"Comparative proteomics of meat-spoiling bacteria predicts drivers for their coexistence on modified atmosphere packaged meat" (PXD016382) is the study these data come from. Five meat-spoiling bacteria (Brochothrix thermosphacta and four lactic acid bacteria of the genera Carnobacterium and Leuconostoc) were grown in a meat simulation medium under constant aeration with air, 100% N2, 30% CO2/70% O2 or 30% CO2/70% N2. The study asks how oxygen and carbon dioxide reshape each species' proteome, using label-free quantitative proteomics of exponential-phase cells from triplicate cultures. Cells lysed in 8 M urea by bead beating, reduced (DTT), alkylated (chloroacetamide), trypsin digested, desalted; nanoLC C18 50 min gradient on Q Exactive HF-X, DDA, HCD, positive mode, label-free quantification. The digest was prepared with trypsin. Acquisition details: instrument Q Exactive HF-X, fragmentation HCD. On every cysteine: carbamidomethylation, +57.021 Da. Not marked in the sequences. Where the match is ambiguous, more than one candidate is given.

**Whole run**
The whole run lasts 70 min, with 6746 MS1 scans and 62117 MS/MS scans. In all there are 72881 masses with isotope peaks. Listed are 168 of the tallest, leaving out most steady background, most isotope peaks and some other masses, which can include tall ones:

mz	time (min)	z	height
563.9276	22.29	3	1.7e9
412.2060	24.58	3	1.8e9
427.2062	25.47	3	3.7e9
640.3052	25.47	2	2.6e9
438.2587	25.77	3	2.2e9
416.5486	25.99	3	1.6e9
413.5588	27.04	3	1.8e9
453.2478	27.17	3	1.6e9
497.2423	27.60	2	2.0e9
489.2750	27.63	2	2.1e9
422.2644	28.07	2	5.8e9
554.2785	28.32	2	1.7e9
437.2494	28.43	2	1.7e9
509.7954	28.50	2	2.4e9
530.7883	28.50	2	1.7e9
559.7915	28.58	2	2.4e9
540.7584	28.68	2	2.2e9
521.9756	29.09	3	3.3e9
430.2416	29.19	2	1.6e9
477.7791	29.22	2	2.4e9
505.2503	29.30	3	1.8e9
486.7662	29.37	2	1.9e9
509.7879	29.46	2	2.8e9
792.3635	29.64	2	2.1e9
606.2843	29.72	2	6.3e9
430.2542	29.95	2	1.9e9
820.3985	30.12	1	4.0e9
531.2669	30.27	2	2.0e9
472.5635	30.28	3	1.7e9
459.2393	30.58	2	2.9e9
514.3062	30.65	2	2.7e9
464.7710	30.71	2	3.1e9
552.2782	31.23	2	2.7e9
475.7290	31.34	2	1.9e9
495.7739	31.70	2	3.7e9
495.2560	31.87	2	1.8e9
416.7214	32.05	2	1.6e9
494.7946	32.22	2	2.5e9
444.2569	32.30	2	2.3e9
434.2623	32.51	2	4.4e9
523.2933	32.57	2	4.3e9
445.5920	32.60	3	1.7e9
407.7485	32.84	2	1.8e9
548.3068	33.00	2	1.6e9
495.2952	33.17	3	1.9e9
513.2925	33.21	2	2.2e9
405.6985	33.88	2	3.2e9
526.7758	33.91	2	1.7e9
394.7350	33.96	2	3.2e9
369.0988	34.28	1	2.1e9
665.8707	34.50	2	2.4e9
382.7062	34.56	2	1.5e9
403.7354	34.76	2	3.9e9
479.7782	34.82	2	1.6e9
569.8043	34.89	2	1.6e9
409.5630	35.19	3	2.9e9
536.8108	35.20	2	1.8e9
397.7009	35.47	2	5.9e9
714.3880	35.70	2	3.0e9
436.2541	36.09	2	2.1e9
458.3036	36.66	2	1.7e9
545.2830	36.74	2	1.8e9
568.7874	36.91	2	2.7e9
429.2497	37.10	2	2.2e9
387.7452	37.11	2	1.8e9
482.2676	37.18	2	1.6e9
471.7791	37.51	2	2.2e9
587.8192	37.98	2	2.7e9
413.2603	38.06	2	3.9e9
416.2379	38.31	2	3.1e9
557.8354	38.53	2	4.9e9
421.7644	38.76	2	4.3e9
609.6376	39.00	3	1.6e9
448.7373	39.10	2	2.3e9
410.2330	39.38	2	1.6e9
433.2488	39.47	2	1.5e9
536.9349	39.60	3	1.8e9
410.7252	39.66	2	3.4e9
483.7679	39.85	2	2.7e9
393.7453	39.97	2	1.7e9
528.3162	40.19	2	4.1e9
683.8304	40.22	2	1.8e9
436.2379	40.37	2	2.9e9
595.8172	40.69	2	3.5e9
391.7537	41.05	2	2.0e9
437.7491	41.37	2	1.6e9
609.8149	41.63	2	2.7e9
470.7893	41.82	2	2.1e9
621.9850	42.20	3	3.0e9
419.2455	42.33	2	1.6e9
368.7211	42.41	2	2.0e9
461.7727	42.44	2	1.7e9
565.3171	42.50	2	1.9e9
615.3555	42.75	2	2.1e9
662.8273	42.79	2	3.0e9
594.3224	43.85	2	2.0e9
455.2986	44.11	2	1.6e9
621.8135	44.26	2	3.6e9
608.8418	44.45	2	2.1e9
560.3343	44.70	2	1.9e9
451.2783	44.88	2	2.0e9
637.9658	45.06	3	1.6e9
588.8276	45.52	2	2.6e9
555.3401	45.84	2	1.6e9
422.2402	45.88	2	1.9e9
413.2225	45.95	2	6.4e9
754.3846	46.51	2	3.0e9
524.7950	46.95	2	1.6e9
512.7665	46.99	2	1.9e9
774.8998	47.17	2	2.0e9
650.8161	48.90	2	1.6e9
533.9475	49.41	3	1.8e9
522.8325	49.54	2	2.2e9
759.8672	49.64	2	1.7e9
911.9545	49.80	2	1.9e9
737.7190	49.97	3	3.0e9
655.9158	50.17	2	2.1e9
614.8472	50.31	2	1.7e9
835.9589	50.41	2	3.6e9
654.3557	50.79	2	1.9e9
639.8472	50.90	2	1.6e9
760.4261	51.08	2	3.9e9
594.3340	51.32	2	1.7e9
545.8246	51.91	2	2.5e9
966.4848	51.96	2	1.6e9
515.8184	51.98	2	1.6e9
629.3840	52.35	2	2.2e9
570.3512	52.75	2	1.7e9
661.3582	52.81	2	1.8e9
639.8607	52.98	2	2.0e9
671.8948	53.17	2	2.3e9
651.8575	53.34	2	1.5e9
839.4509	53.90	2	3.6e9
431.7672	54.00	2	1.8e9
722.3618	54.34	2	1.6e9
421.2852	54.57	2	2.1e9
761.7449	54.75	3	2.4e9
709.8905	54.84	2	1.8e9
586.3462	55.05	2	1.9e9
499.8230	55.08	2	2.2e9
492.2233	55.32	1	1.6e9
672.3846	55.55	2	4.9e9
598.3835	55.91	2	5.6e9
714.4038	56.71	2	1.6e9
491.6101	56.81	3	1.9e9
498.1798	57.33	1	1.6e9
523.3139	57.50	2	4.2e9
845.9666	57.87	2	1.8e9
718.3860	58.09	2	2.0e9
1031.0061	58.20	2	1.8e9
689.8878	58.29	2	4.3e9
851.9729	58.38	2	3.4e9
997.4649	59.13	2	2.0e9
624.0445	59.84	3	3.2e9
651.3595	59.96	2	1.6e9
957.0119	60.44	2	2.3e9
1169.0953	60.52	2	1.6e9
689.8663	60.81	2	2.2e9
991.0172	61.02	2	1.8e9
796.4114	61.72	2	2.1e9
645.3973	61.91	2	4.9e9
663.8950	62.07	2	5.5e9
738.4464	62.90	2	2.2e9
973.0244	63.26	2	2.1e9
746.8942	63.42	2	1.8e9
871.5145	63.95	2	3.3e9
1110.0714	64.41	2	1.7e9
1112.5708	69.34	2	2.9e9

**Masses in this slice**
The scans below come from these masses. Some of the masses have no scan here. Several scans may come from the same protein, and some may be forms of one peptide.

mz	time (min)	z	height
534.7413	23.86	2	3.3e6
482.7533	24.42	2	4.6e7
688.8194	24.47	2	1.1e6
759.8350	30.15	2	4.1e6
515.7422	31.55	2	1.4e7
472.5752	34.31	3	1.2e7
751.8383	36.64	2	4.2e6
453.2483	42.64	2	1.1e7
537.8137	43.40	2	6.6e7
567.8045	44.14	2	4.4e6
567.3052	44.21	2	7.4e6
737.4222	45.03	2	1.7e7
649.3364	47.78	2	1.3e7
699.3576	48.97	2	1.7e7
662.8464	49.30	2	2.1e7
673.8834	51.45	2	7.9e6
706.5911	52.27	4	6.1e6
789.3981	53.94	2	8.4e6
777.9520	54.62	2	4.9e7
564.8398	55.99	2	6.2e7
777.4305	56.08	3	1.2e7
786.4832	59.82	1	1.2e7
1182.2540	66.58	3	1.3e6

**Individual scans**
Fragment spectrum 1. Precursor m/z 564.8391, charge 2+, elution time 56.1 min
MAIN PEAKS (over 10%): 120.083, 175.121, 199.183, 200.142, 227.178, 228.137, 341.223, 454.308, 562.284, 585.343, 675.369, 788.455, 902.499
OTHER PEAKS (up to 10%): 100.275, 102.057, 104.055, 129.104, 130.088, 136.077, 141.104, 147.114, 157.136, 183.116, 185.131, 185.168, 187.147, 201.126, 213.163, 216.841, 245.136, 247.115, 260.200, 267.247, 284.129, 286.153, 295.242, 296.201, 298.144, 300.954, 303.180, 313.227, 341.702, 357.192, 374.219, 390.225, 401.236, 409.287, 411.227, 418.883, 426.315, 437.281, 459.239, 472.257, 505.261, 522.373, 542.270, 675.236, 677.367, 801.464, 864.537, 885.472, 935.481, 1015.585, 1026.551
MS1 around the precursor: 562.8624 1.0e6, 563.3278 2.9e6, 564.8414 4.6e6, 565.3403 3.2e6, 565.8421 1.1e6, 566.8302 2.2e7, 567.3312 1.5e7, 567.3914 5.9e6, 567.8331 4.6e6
Rank 1: ILNLLGMAQR
Probability correct: 0.99
Marked peaks: 104.055 is imm. M, 175.121 is y1, 199.183 is a2, 200.142 is int. LN-28, 227.178 is b2, 228.137 is int. LN, 286.153 is y2-17, 303.180 is y2, 313.227 is a3, 341.223 is b3, 357.192 is y3-17, 374.219 is y3, 426.315 is a4, 437.281 is b4-17, 454.308 is b4, 505.261 is y4, 562.284 is y5, 675.369 is y6, 788.455 is y7, 885.472 is y8-17, 902.499 is y8, 1015.585 is y9

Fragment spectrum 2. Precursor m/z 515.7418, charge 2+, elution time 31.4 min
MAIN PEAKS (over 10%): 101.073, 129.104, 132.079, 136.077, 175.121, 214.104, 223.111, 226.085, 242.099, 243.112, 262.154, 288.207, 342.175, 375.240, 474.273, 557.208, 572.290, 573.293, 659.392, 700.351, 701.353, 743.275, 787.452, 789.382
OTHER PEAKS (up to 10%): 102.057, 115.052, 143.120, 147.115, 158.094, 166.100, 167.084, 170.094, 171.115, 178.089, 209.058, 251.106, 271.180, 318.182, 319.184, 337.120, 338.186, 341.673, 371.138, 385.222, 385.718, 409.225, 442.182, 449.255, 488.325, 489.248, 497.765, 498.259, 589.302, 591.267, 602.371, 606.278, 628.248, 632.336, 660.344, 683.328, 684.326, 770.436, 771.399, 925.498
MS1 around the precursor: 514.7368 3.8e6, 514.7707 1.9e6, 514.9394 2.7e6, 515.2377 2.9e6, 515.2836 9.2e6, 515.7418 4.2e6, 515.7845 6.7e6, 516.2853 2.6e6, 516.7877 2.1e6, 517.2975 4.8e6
Rank 1: not identified

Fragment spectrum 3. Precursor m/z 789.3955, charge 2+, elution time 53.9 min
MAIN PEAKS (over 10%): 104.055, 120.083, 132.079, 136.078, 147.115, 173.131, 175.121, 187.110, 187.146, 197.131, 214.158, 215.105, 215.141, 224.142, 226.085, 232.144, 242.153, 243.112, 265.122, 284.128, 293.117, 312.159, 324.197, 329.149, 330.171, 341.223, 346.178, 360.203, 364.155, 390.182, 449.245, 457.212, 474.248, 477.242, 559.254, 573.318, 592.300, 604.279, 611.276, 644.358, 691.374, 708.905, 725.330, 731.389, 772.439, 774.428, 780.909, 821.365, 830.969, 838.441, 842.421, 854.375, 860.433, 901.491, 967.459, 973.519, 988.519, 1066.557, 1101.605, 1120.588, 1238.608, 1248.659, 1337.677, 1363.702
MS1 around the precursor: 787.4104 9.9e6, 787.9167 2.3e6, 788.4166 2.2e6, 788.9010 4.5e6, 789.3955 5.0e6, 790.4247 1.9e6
Rank 1: unknown

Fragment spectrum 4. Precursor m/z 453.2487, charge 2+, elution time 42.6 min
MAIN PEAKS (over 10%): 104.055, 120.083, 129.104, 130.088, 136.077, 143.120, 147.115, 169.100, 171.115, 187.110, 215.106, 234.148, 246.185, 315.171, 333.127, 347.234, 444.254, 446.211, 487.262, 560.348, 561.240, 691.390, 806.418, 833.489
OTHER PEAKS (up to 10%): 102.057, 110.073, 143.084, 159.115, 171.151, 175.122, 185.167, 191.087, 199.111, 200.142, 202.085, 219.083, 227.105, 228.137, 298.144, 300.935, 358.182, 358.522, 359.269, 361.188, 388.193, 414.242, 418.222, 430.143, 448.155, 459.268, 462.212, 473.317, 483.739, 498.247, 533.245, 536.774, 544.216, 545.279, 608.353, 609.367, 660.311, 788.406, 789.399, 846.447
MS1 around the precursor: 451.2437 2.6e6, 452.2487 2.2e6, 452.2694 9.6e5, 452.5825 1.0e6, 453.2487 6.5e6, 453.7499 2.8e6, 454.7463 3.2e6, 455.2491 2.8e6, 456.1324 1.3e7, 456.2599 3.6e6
Rank 1: VDMSNLVK
Probability correct: 0.99
Marked peaks: 104.055 is imm. M, 129.104 is y1-18, 130.088 is y1-17, 147.115 is y1, 187.110 is a2, 191.087 is int. MS-28, 200.142 is int. NL-28, 202.085 is int. SN, 215.106 is b2, 219.083 is int. MS, 228.137 is int. NL, 246.185 is y2, 315.171 is int. SNL, 333.127 is int. MSN, 359.269 is y3, 414.242 is int. SNLV, 446.211 is int. MSNL, 448.155 is int. DMSN, 473.317 is y4, 560.348 is y5, 660.311 is b6, 691.390 is y6, 788.406 is y7-18, 789.399 is y7-17, 806.418 is y7

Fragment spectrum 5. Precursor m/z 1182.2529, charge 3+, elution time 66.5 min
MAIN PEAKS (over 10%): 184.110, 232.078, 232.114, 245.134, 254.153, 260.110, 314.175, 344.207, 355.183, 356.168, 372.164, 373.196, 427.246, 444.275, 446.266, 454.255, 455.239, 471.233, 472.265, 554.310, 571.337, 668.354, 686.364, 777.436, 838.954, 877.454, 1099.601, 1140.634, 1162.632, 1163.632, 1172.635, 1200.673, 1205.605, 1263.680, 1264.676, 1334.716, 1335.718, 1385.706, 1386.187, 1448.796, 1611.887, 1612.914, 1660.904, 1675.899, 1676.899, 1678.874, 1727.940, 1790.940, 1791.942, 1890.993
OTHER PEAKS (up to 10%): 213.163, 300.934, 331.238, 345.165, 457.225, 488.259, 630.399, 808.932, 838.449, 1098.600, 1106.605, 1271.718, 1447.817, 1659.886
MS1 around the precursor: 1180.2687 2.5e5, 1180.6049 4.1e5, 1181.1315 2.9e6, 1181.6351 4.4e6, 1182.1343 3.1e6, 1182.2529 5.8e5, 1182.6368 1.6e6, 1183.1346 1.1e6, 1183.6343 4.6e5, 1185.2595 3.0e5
Rank 1: unknown

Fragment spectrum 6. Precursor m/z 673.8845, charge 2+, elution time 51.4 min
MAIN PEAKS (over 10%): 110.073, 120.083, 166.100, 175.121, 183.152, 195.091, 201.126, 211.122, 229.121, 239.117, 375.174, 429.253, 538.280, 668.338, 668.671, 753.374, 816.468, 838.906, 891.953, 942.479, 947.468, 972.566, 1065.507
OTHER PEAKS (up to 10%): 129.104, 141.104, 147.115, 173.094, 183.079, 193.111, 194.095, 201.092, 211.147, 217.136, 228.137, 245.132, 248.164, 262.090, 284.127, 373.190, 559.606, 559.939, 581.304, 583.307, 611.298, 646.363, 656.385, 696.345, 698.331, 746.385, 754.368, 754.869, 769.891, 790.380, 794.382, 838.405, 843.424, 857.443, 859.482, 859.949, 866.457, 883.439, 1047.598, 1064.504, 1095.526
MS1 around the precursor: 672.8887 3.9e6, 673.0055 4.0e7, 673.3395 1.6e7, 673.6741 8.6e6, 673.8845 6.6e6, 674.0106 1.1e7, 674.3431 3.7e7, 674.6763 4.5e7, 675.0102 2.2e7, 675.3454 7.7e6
Rank 1: GGLFGVGIGQSVQK
Probability correct: 0.90
Marked peaks: 120.083 is imm. F, 129.104 is y1-18, 147.115 is y1, 228.137 is b3, 646.363 is y6, 816.468 is y8, 972.566 is y10
Likely co-fragmented peptide: EATPILNWNDLSQPHER, 3+, precursor 674.01. Ions: 175.121 is y1, 538.280 is y4, 753.374 is y6, 866.457 is y7, 1095.526 is y9

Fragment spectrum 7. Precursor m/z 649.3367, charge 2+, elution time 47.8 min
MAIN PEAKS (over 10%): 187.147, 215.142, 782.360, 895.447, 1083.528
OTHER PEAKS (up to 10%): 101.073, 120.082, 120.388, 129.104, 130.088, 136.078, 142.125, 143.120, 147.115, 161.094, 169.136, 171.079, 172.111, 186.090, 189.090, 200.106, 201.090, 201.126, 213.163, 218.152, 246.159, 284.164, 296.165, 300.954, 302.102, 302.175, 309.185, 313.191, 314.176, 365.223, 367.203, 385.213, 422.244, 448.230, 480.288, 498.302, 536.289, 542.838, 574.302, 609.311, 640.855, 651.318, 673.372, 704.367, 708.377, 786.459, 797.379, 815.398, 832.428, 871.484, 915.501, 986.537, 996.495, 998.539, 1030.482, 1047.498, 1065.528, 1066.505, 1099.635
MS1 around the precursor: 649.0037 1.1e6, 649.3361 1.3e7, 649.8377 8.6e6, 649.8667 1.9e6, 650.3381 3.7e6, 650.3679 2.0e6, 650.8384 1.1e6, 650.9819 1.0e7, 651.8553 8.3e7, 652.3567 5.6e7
Rank 1: TISTIMDNGFAK
Probability correct: 0.99
Marked peaks: 120.082 is imm. F, 129.104 is y1-18, 130.088 is y1-17, 147.115 is y1, 161.094 is int. ST-28, 171.079 is int. ST-18, 187.147 is a2, 189.090 is int. ST, 201.126 is y2-17, 215.142 is b2, 218.152 is y2, 284.164 is b3-18, 302.175 is b3, 365.223 is y3, 385.213 is b4-18, 422.244 is y4, 448.230 is y8^2+, 498.302 is b5-18, 536.289 is y5, 651.318 is y6, 782.360 is y7, 895.447 is y8, 996.495 is y9, 1066.505 is y10-17, 1083.528 is y10

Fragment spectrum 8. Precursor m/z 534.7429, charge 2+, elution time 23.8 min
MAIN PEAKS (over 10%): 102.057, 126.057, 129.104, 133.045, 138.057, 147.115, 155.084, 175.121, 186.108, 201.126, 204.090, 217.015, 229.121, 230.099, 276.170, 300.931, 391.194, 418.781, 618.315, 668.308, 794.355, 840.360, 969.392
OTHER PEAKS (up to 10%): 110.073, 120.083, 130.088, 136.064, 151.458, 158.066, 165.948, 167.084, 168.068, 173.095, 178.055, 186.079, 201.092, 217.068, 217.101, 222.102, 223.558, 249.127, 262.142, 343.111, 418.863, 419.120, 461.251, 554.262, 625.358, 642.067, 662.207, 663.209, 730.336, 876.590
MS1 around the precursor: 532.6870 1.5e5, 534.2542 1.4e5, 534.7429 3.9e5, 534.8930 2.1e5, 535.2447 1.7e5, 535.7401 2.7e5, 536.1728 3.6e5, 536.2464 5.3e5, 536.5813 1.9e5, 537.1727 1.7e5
Rank 1: none found

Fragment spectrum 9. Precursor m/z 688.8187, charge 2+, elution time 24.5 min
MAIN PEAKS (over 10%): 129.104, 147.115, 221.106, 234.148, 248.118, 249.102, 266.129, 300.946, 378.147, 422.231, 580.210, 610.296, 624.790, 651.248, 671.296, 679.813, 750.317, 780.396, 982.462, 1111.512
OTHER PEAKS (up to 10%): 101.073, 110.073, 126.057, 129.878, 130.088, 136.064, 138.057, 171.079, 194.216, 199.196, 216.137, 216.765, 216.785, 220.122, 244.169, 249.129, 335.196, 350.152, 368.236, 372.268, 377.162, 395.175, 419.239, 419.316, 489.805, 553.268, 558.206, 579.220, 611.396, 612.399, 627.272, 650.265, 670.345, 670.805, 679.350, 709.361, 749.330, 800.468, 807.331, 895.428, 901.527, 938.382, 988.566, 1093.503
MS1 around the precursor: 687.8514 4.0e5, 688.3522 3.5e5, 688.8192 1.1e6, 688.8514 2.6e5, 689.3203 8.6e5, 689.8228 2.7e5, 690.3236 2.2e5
Rank 1: no reliable match

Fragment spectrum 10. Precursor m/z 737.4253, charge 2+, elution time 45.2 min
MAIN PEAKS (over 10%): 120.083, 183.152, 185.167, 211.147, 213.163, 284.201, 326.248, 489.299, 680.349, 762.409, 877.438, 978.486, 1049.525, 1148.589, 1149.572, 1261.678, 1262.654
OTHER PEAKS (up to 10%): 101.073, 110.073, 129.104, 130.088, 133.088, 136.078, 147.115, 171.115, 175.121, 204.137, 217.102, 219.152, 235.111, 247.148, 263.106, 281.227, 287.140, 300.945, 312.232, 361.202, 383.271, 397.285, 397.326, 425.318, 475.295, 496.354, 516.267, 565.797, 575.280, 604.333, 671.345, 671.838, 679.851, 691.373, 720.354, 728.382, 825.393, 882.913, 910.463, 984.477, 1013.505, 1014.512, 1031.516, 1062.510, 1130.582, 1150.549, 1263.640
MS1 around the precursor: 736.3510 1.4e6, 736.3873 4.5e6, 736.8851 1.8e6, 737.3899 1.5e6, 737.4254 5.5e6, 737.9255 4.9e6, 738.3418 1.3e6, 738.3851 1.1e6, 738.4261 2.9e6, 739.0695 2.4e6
Rank 1: LVIVATDASENTIK
Probability correct: 0.99
Marked peaks: 129.104 is y1-18, 130.088 is y1-17, 147.115 is y1, 171.115 is int. VA, 185.167 is a2, 213.163 is b2, 284.201 is int. IVA, 312.232 is int. VIV, 326.248 is b3, 383.271 is int. VIVA, 425.318 is b4, 475.295 is y4, 496.354 is b5, 565.797 is y11-18^2+, 604.333 is y5, 691.373 is y6, 762.409 is y7, 877.438 is y8, 978.486 is y9, 1031.516 is y10-18, 1049.525 is y10, 1130.582 is y11-18, 1148.589 is y11, 1261.678 is y12

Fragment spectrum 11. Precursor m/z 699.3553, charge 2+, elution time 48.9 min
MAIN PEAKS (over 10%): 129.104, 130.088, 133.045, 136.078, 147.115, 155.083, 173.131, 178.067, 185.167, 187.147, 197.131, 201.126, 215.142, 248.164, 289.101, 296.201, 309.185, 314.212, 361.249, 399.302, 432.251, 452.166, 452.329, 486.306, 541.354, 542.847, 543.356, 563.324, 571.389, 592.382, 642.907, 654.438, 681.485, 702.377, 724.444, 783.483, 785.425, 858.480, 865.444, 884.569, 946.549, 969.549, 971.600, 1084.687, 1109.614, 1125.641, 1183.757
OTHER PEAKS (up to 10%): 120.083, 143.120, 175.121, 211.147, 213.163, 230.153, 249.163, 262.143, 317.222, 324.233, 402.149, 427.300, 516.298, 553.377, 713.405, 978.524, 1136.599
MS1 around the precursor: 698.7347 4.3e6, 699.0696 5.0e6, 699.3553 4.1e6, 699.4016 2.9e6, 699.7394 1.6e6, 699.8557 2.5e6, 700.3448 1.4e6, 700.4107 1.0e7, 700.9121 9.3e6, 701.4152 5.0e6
Rank 1: CQYYEIPVAVR
Probability correct: 0.99
Marked peaks: 133.045 is a1, 136.078 is imm. Y, 175.121 is y1, 289.101 is b2, 452.166 is b3, 541.354 is y5, 654.438 is y6, 783.483 is y7, 946.549 is y8, 1109.614 is y9

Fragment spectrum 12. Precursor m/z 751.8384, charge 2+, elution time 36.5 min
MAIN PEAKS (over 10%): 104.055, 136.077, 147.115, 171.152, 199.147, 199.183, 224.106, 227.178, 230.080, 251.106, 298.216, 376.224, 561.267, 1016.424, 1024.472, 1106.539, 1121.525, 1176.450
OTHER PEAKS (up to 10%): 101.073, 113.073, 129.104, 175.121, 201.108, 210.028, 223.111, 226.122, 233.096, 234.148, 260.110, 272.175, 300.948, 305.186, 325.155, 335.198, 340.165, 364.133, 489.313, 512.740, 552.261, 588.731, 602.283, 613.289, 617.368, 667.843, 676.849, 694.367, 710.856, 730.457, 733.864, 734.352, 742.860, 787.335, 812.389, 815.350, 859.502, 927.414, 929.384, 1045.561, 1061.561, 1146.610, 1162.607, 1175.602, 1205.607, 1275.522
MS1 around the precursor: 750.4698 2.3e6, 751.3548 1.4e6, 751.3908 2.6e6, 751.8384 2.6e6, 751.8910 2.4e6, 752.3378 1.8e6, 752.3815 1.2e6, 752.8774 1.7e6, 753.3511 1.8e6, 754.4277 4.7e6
Rank 1: YSMPPDAQYDTSK
Probability correct: 0.99
Marked peaks: 101.073 is imm. Q, 104.055 is imm. M, 129.104 is y1-18, 136.077 is imm. Y, 147.115 is y1, 223.111 is a2, 233.096 is b2-18, 234.148 is y2, 251.106 is b2, 335.198 is y3, 512.740 is y9^2+, 552.261 is y10-18^2+, 561.267 is y10^2+, 613.289 is y5, 812.389 is y7, 927.414 is y8, 1024.472 is y9, 1121.525 is y10
Likely co-fragmented peptide: ILVCSNTECSYR, 2+, precursor 751.35. Ions: 175.121 is y1, 227.178 is b2, 815.350 is y6, 1016.424 is y8, 1176.450 is y9, 1275.522 is y10

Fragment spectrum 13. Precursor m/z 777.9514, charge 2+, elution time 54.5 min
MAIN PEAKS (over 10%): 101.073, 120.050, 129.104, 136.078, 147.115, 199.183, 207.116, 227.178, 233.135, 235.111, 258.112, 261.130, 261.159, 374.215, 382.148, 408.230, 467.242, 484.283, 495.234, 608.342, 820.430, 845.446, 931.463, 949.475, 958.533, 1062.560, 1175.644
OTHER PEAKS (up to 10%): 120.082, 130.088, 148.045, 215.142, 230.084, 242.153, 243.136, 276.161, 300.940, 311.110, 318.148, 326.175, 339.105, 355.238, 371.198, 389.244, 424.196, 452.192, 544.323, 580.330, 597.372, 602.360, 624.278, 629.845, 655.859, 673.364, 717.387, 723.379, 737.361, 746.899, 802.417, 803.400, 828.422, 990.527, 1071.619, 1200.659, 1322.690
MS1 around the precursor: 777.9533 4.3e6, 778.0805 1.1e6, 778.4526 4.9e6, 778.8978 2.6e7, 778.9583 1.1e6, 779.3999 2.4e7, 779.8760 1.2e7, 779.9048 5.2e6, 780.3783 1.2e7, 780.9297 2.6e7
Rank 1: LLQELIQDNVIEK
Probability correct: 0.99
Marked peaks: 101.073 is imm. Q, 129.104 is y1-18, 130.088 is y1-17, 147.115 is y1, 199.183 is a2, 227.178 is b2, 276.161 is y2, 355.238 is b3, 389.244 is y3, 484.283 is b4, 597.372 is b5, 602.360 is y5, 655.859 is y11-18^2+, 717.387 is y6, 828.422 is y7-17, 845.446 is y7, 958.533 is y8, 1071.619 is y9, 1200.659 is y10
Likely co-fragmented peptide: AYM(+15.99)LIEPDLSFNK, 2+, precursor 778.90. Ions: 235.111 is b2, 261.159 is y2, 382.148 is b3, 408.230 is y3, 495.234 is b4, 723.379 is y6, 737.361 is b6, 820.430 is y7, 949.475 is y8, 1062.560 is y9, 1175.644 is y10, 1322.690 is y11

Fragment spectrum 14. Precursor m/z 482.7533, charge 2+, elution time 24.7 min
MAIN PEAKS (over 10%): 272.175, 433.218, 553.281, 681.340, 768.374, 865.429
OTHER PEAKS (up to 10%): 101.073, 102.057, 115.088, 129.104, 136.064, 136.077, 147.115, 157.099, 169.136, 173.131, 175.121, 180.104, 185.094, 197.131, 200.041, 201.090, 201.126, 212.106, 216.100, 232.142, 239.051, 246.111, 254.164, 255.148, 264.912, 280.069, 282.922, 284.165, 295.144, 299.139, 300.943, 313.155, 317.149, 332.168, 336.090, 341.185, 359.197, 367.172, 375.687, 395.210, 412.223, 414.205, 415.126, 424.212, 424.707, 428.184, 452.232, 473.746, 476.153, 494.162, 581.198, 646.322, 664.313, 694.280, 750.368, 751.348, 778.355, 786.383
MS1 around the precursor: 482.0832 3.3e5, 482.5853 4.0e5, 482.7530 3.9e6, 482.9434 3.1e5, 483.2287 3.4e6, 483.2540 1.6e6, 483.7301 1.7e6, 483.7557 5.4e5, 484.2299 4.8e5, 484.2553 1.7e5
Rank 1: VPSQTGGYR
Probability correct: 0.99
Marked peaks: 101.073 is imm. Q, 136.077 is imm. Y, 157.099 is int. PS-28, 169.136 is a2, 175.121 is y1, 185.094 is int. PS, 197.131 is b2, 216.100 is int. SQ, 284.165 is b3, 295.144 is int. PSQ-18, 299.139 is int. SQT-18, 313.155 is int. PSQ, 317.149 is int. SQT, 332.168 is y6-18^2+, 375.687 is y7-18^2+, 395.210 is y3, 412.223 is b4, 414.205 is int. PSQT, 424.212 is y8-18^2+, 424.707 is y8-17^2+, 433.218 is y8^2+, 452.232 is y4, 473.746 is parent-18^2+, 553.281 is y5, 664.313 is y6-17, 681.340 is y6, 750.368 is y7-18, 751.348 is y7-17, 768.374 is y7, 865.429 is y8

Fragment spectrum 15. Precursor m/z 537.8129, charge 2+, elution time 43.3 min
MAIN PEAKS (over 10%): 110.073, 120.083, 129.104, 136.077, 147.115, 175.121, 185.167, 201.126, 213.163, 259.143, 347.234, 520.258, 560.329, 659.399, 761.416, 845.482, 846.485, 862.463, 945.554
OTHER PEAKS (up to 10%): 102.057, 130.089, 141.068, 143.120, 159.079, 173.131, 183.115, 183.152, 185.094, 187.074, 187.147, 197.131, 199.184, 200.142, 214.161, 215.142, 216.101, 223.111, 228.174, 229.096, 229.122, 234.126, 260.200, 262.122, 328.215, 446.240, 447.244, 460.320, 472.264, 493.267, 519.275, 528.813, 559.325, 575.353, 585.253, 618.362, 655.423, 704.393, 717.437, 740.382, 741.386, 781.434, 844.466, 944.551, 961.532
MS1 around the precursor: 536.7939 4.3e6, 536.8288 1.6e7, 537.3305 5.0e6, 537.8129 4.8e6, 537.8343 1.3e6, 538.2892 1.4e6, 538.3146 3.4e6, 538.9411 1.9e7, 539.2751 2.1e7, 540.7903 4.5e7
Rank 1: LVTGEDLSLK
Probability correct: 0.99
Marked peaks: 102.057 is imm. E, 129.104 is y1-18, 130.089 is y1-17, 147.115 is y1, 185.167 is a2, 213.163 is b2, 260.200 is y2, 347.234 is y3, 460.320 is y4, 472.264 is y9-18^2+, 528.813 is parent-18^2+, 575.353 is y5, 704.393 is y6, 761.416 is y7, 862.463 is y8, 961.532 is y9

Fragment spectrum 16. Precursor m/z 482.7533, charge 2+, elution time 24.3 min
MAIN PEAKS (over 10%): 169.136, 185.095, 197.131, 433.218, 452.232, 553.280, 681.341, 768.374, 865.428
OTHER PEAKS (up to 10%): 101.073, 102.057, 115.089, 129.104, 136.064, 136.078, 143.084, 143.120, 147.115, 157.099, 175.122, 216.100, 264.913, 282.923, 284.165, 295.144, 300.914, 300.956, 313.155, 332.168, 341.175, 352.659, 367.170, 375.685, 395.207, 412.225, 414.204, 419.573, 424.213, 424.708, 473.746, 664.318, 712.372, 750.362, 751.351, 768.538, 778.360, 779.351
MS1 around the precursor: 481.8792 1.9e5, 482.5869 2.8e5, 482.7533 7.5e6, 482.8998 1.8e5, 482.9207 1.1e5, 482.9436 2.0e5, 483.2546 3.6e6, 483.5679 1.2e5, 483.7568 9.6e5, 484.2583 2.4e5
Same precursor as scan 14 and at about the same time. Recurring here: that scan's y1, y3, y4, y5, y6, y7, y8 and y8^2+.
Rank 1: VPSQTGGYR
Probability correct: 0.99
Marked peaks: 101.073 is imm. Q, 136.078 is imm. Y, 157.099 is int. PS-28, 169.136 is a2, 175.122 is y1, 185.095 is int. PS, 197.131 is b2, 216.100 is int. SQ, 284.165 is b3, 295.144 is int. PSQ-18, 313.155 is int. PSQ, 332.168 is y6-18^2+, 341.175 is y6^2+, 375.685 is y7-18^2+, 395.207 is y3, 412.225 is b4, 414.204 is int. PSQT, 424.213 is y8-18^2+, 424.708 is y8-17^2+, 433.218 is y8^2+, 452.232 is y4, 473.746 is parent-18^2+, 553.280 is y5, 664.318 is y6-17, 681.341 is y6, 750.362 is y7-18, 751.351 is y7-17, 768.374 is y7, 865.428 is y8

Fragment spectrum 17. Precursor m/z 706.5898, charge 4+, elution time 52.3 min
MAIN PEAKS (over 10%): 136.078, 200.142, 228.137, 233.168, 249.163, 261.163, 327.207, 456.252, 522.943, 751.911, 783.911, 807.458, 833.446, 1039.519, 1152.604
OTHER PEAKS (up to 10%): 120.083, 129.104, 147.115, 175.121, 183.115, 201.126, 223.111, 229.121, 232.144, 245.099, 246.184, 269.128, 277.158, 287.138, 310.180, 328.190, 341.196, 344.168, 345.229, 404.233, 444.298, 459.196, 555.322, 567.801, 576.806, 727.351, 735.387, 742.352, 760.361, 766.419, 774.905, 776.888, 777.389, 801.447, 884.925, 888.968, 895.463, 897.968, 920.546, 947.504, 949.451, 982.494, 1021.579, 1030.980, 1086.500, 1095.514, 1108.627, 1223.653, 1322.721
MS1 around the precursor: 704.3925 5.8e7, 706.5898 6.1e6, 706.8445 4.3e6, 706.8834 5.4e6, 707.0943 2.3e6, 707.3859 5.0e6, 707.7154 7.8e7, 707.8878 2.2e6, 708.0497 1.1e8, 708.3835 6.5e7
Rank 1: no reliable match

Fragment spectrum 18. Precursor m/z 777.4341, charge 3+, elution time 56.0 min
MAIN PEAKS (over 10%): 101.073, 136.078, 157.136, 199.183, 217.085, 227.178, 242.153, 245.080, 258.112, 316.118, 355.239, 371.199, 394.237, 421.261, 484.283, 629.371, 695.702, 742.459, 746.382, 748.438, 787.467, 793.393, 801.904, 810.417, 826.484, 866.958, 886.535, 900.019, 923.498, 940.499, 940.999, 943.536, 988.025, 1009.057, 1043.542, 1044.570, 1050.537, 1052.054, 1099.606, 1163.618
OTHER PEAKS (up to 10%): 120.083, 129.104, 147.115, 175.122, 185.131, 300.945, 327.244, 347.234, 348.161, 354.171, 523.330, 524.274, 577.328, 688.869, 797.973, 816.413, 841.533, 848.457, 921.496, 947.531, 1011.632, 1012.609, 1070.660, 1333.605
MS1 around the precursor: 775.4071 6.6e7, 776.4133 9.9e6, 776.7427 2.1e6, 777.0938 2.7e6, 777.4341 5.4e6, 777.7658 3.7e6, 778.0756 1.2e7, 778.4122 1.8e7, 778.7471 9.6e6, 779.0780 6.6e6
Rank 1: LLQELIQDNVIEKQEDFVR isolated at M+1
Probability correct: 0.99
Marked peaks: 101.073 is imm. Q, 120.083 is imm. F, 175.122 is y1, 199.183 is a2, 227.178 is b2, 327.244 is a3, 355.239 is b3, 371.199 is int. LQE, 421.261 is y3, 484.283 is b4, 688.869 is y11^2+, 746.382 is y12^2+, 793.393 is y6, 801.904 is y13-17^2+, 810.417 is y13^2+, 866.958 is y14^2+, 921.496 is y7, 923.498 is y15^2+, 988.025 is y16^2+, 1043.542 is y17-17^2+, 1050.537 is y8, 1052.054 is y17^2+, 1163.618 is y9

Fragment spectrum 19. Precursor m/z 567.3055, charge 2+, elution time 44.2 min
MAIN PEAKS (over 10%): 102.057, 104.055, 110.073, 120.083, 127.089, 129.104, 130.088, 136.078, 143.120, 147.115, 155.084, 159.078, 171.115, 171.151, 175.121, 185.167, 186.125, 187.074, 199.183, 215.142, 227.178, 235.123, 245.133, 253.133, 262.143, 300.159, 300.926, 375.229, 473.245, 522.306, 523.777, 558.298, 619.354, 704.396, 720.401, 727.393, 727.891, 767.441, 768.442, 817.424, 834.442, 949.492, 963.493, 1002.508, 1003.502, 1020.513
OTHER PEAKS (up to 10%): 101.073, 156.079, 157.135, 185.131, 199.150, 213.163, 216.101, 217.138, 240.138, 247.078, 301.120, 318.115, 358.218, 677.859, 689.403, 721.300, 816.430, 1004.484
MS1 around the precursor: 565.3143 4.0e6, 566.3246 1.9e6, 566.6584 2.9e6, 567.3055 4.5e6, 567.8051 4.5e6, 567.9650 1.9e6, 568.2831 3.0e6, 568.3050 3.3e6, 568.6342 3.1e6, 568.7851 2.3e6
Rank 1: LGENTPFLDK
Probability correct: 0.99
Marked peaks: 102.057 is imm. E, 120.083 is imm. F, 129.104 is y1-18, 130.088 is y1-17, 143.120 is a2, 147.115 is y1, 159.078 is int. GE-28, 171.115 is b2, 187.074 is int. GE, 216.101 is int. NT, 217.138 is int. PF-28, 245.133 is int. PF, 262.143 is y2, 300.159 is b3, 301.120 is int. GEN, 358.218 is int. PFL, 375.229 is y3, 473.245 is y8-18^2+, 558.298 is parent-18^2+, 619.354 is y5, 720.401 is y6, 816.430 is y7-18, 817.424 is y7-17, 834.442 is y7, 963.493 is y8, 1002.508 is y9-18, 1020.513 is y9

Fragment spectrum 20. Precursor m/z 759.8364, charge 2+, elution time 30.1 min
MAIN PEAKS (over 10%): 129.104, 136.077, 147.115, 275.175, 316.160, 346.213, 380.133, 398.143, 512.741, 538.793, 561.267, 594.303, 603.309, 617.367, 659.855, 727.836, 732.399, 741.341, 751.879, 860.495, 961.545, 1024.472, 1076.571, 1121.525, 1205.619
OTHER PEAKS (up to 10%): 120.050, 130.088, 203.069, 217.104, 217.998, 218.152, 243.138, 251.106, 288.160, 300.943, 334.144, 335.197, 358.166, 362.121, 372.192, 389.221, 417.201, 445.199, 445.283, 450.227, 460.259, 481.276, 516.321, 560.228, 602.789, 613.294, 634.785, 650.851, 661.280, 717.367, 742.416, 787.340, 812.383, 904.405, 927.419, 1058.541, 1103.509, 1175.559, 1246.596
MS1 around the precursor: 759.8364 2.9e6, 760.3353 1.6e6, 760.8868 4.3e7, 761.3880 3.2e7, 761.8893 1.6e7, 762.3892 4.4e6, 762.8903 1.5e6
Against scan 12, this peptide measures about 16.00 Da heavier. The peaks in common include that scan's y3, y5, y7, y8, y9, y9^2+, y10 and y10^2+.
Rank 1: YSM(+15.99)PPDAQYDTSK
Probability correct: 0.99
Marked peaks: 129.104 is y1-18, 130.088 is y1-17, 136.077 is imm. Y, 147.115 is y1, 251.106 is b2, 334.144 is b3-64, 335.197 is y3, 380.133 is b3-18, 398.143 is b3, 450.227 is y4, 512.741 is y9^2+, 561.267 is y10^2+, 602.789 is y11-64^2+, 613.294 is y5, 634.785 is y11^2+, 727.836 is parent-64^2+, 812.383 is y7, 927.419 is y8, 1024.472 is y9, 1103.509 is y10-18, 1121.525 is y10

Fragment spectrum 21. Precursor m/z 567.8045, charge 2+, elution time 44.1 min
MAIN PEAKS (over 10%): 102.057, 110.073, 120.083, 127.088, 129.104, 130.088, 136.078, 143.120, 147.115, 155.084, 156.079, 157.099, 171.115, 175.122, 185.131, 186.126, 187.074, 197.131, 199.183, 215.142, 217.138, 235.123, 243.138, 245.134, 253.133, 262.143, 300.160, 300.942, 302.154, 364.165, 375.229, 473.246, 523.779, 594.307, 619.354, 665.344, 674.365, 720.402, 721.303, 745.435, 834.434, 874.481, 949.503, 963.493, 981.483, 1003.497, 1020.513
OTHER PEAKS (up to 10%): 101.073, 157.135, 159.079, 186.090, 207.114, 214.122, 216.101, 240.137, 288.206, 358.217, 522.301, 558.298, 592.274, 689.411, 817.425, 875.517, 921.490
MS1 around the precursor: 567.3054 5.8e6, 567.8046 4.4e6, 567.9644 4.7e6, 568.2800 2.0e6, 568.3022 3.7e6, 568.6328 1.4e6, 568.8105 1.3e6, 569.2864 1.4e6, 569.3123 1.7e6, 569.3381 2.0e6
Rank 1: LGENTPFLDK isolated at M+1
Probability correct: 0.99
Marked peaks: 102.057 is imm. E, 120.083 is imm. F, 129.104 is y1-18, 130.088 is y1-17, 143.120 is a2, 147.115 is y1, 171.115 is b2, 262.143 is y2, 300.160 is b3, 358.217 is int. PFL, 375.229 is y3, 473.246 is y8-18^2+, 522.301 is y4, 558.298 is parent-18^2+, 619.354 is y5, 720.402 is y6, 817.425 is y7-17, 963.493 is y8, 1020.513 is y9

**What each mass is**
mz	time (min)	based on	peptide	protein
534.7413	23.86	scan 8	no label	-
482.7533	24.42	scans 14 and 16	VPSQTGGYR	argR
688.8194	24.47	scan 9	no label	-
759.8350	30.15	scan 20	YSM(+15.99)PPDAQYDTSK	argR
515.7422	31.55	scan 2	no label	-
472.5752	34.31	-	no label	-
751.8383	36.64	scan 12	YSMPPDAQYDTSK	argR
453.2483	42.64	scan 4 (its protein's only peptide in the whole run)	VDMSNLVK	ECF transporter S component (A0AAW8R7Z0) (rests on one peptide)
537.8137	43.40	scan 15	LVTGEDLSLK	Ribosomal protein eL8/eL30/eS12/Gadd45 domain-containing protein (A0A2R8A0G6)
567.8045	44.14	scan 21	LGENTPFLDK isolated at M+1	Probable peptidoglycan glycosyltransferase FtsW (A0A2R8A0U5)
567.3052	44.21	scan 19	LGENTPFLDK	Probable peptidoglycan glycosyltransferase FtsW (A0A2R8A0U5)
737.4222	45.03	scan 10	LVIVATDASENTIK	Ribosomal protein eL8/eL30/eS12/Gadd45 domain-containing protein (A0A2R8A0G6)
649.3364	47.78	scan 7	TISTIMDNGFAK	Ribosomal protein eL8/eL30/eS12/Gadd45 domain-containing protein (A0A2R8A0G6)
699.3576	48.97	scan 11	CQYYEIPVAVR	Ribosomal protein eL8/eL30/eS12/Gadd45 domain-containing protein (A0A2R8A0G6)
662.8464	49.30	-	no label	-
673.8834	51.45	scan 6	GGLFGVGIGQSVQK	Probable peptidoglycan glycosyltransferase FtsW (A0A2R8A0U5)
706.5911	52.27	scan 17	no label	-
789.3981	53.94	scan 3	no label	-
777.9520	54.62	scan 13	LLQELIQDNVIEK	argR
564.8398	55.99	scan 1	ILNLLGMAQR	Ribosomal protein eL8/eL30/eS12/Gadd45 domain-containing protein (A0A2R8A0G6)
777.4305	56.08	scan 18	LLQELIQDNVIEKQEDFVR isolated at M+1	argR
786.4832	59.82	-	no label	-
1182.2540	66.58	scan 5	no label	-

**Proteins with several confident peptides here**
- Scans 1, 7, 10, 11 and 15: 5 peptides of Ribosomal protein eL8/eL30/eS12/Gadd45 domain-containing protein (CKN69_09475, A0A2R8A0G6). These scans cover residues 8-17, 21-30, 39-52, 58-68 and 83-94 of its 102 residues.
- Scans 6, 19 and 21: 2 peptides of Probable peptidoglycan glycosyltransferase FtsW (CKN69_11190, A0A2R8A0U5). These scans cover residues 211-220 and 253-266 of its 391 residues.
- Scans 12, 13, 14, 16, 18 and 20: 4 peptides of Arginine repressor (argR, A0A2R8A272). These scans cover residues 9-27 and 53-74 of its 149 residues.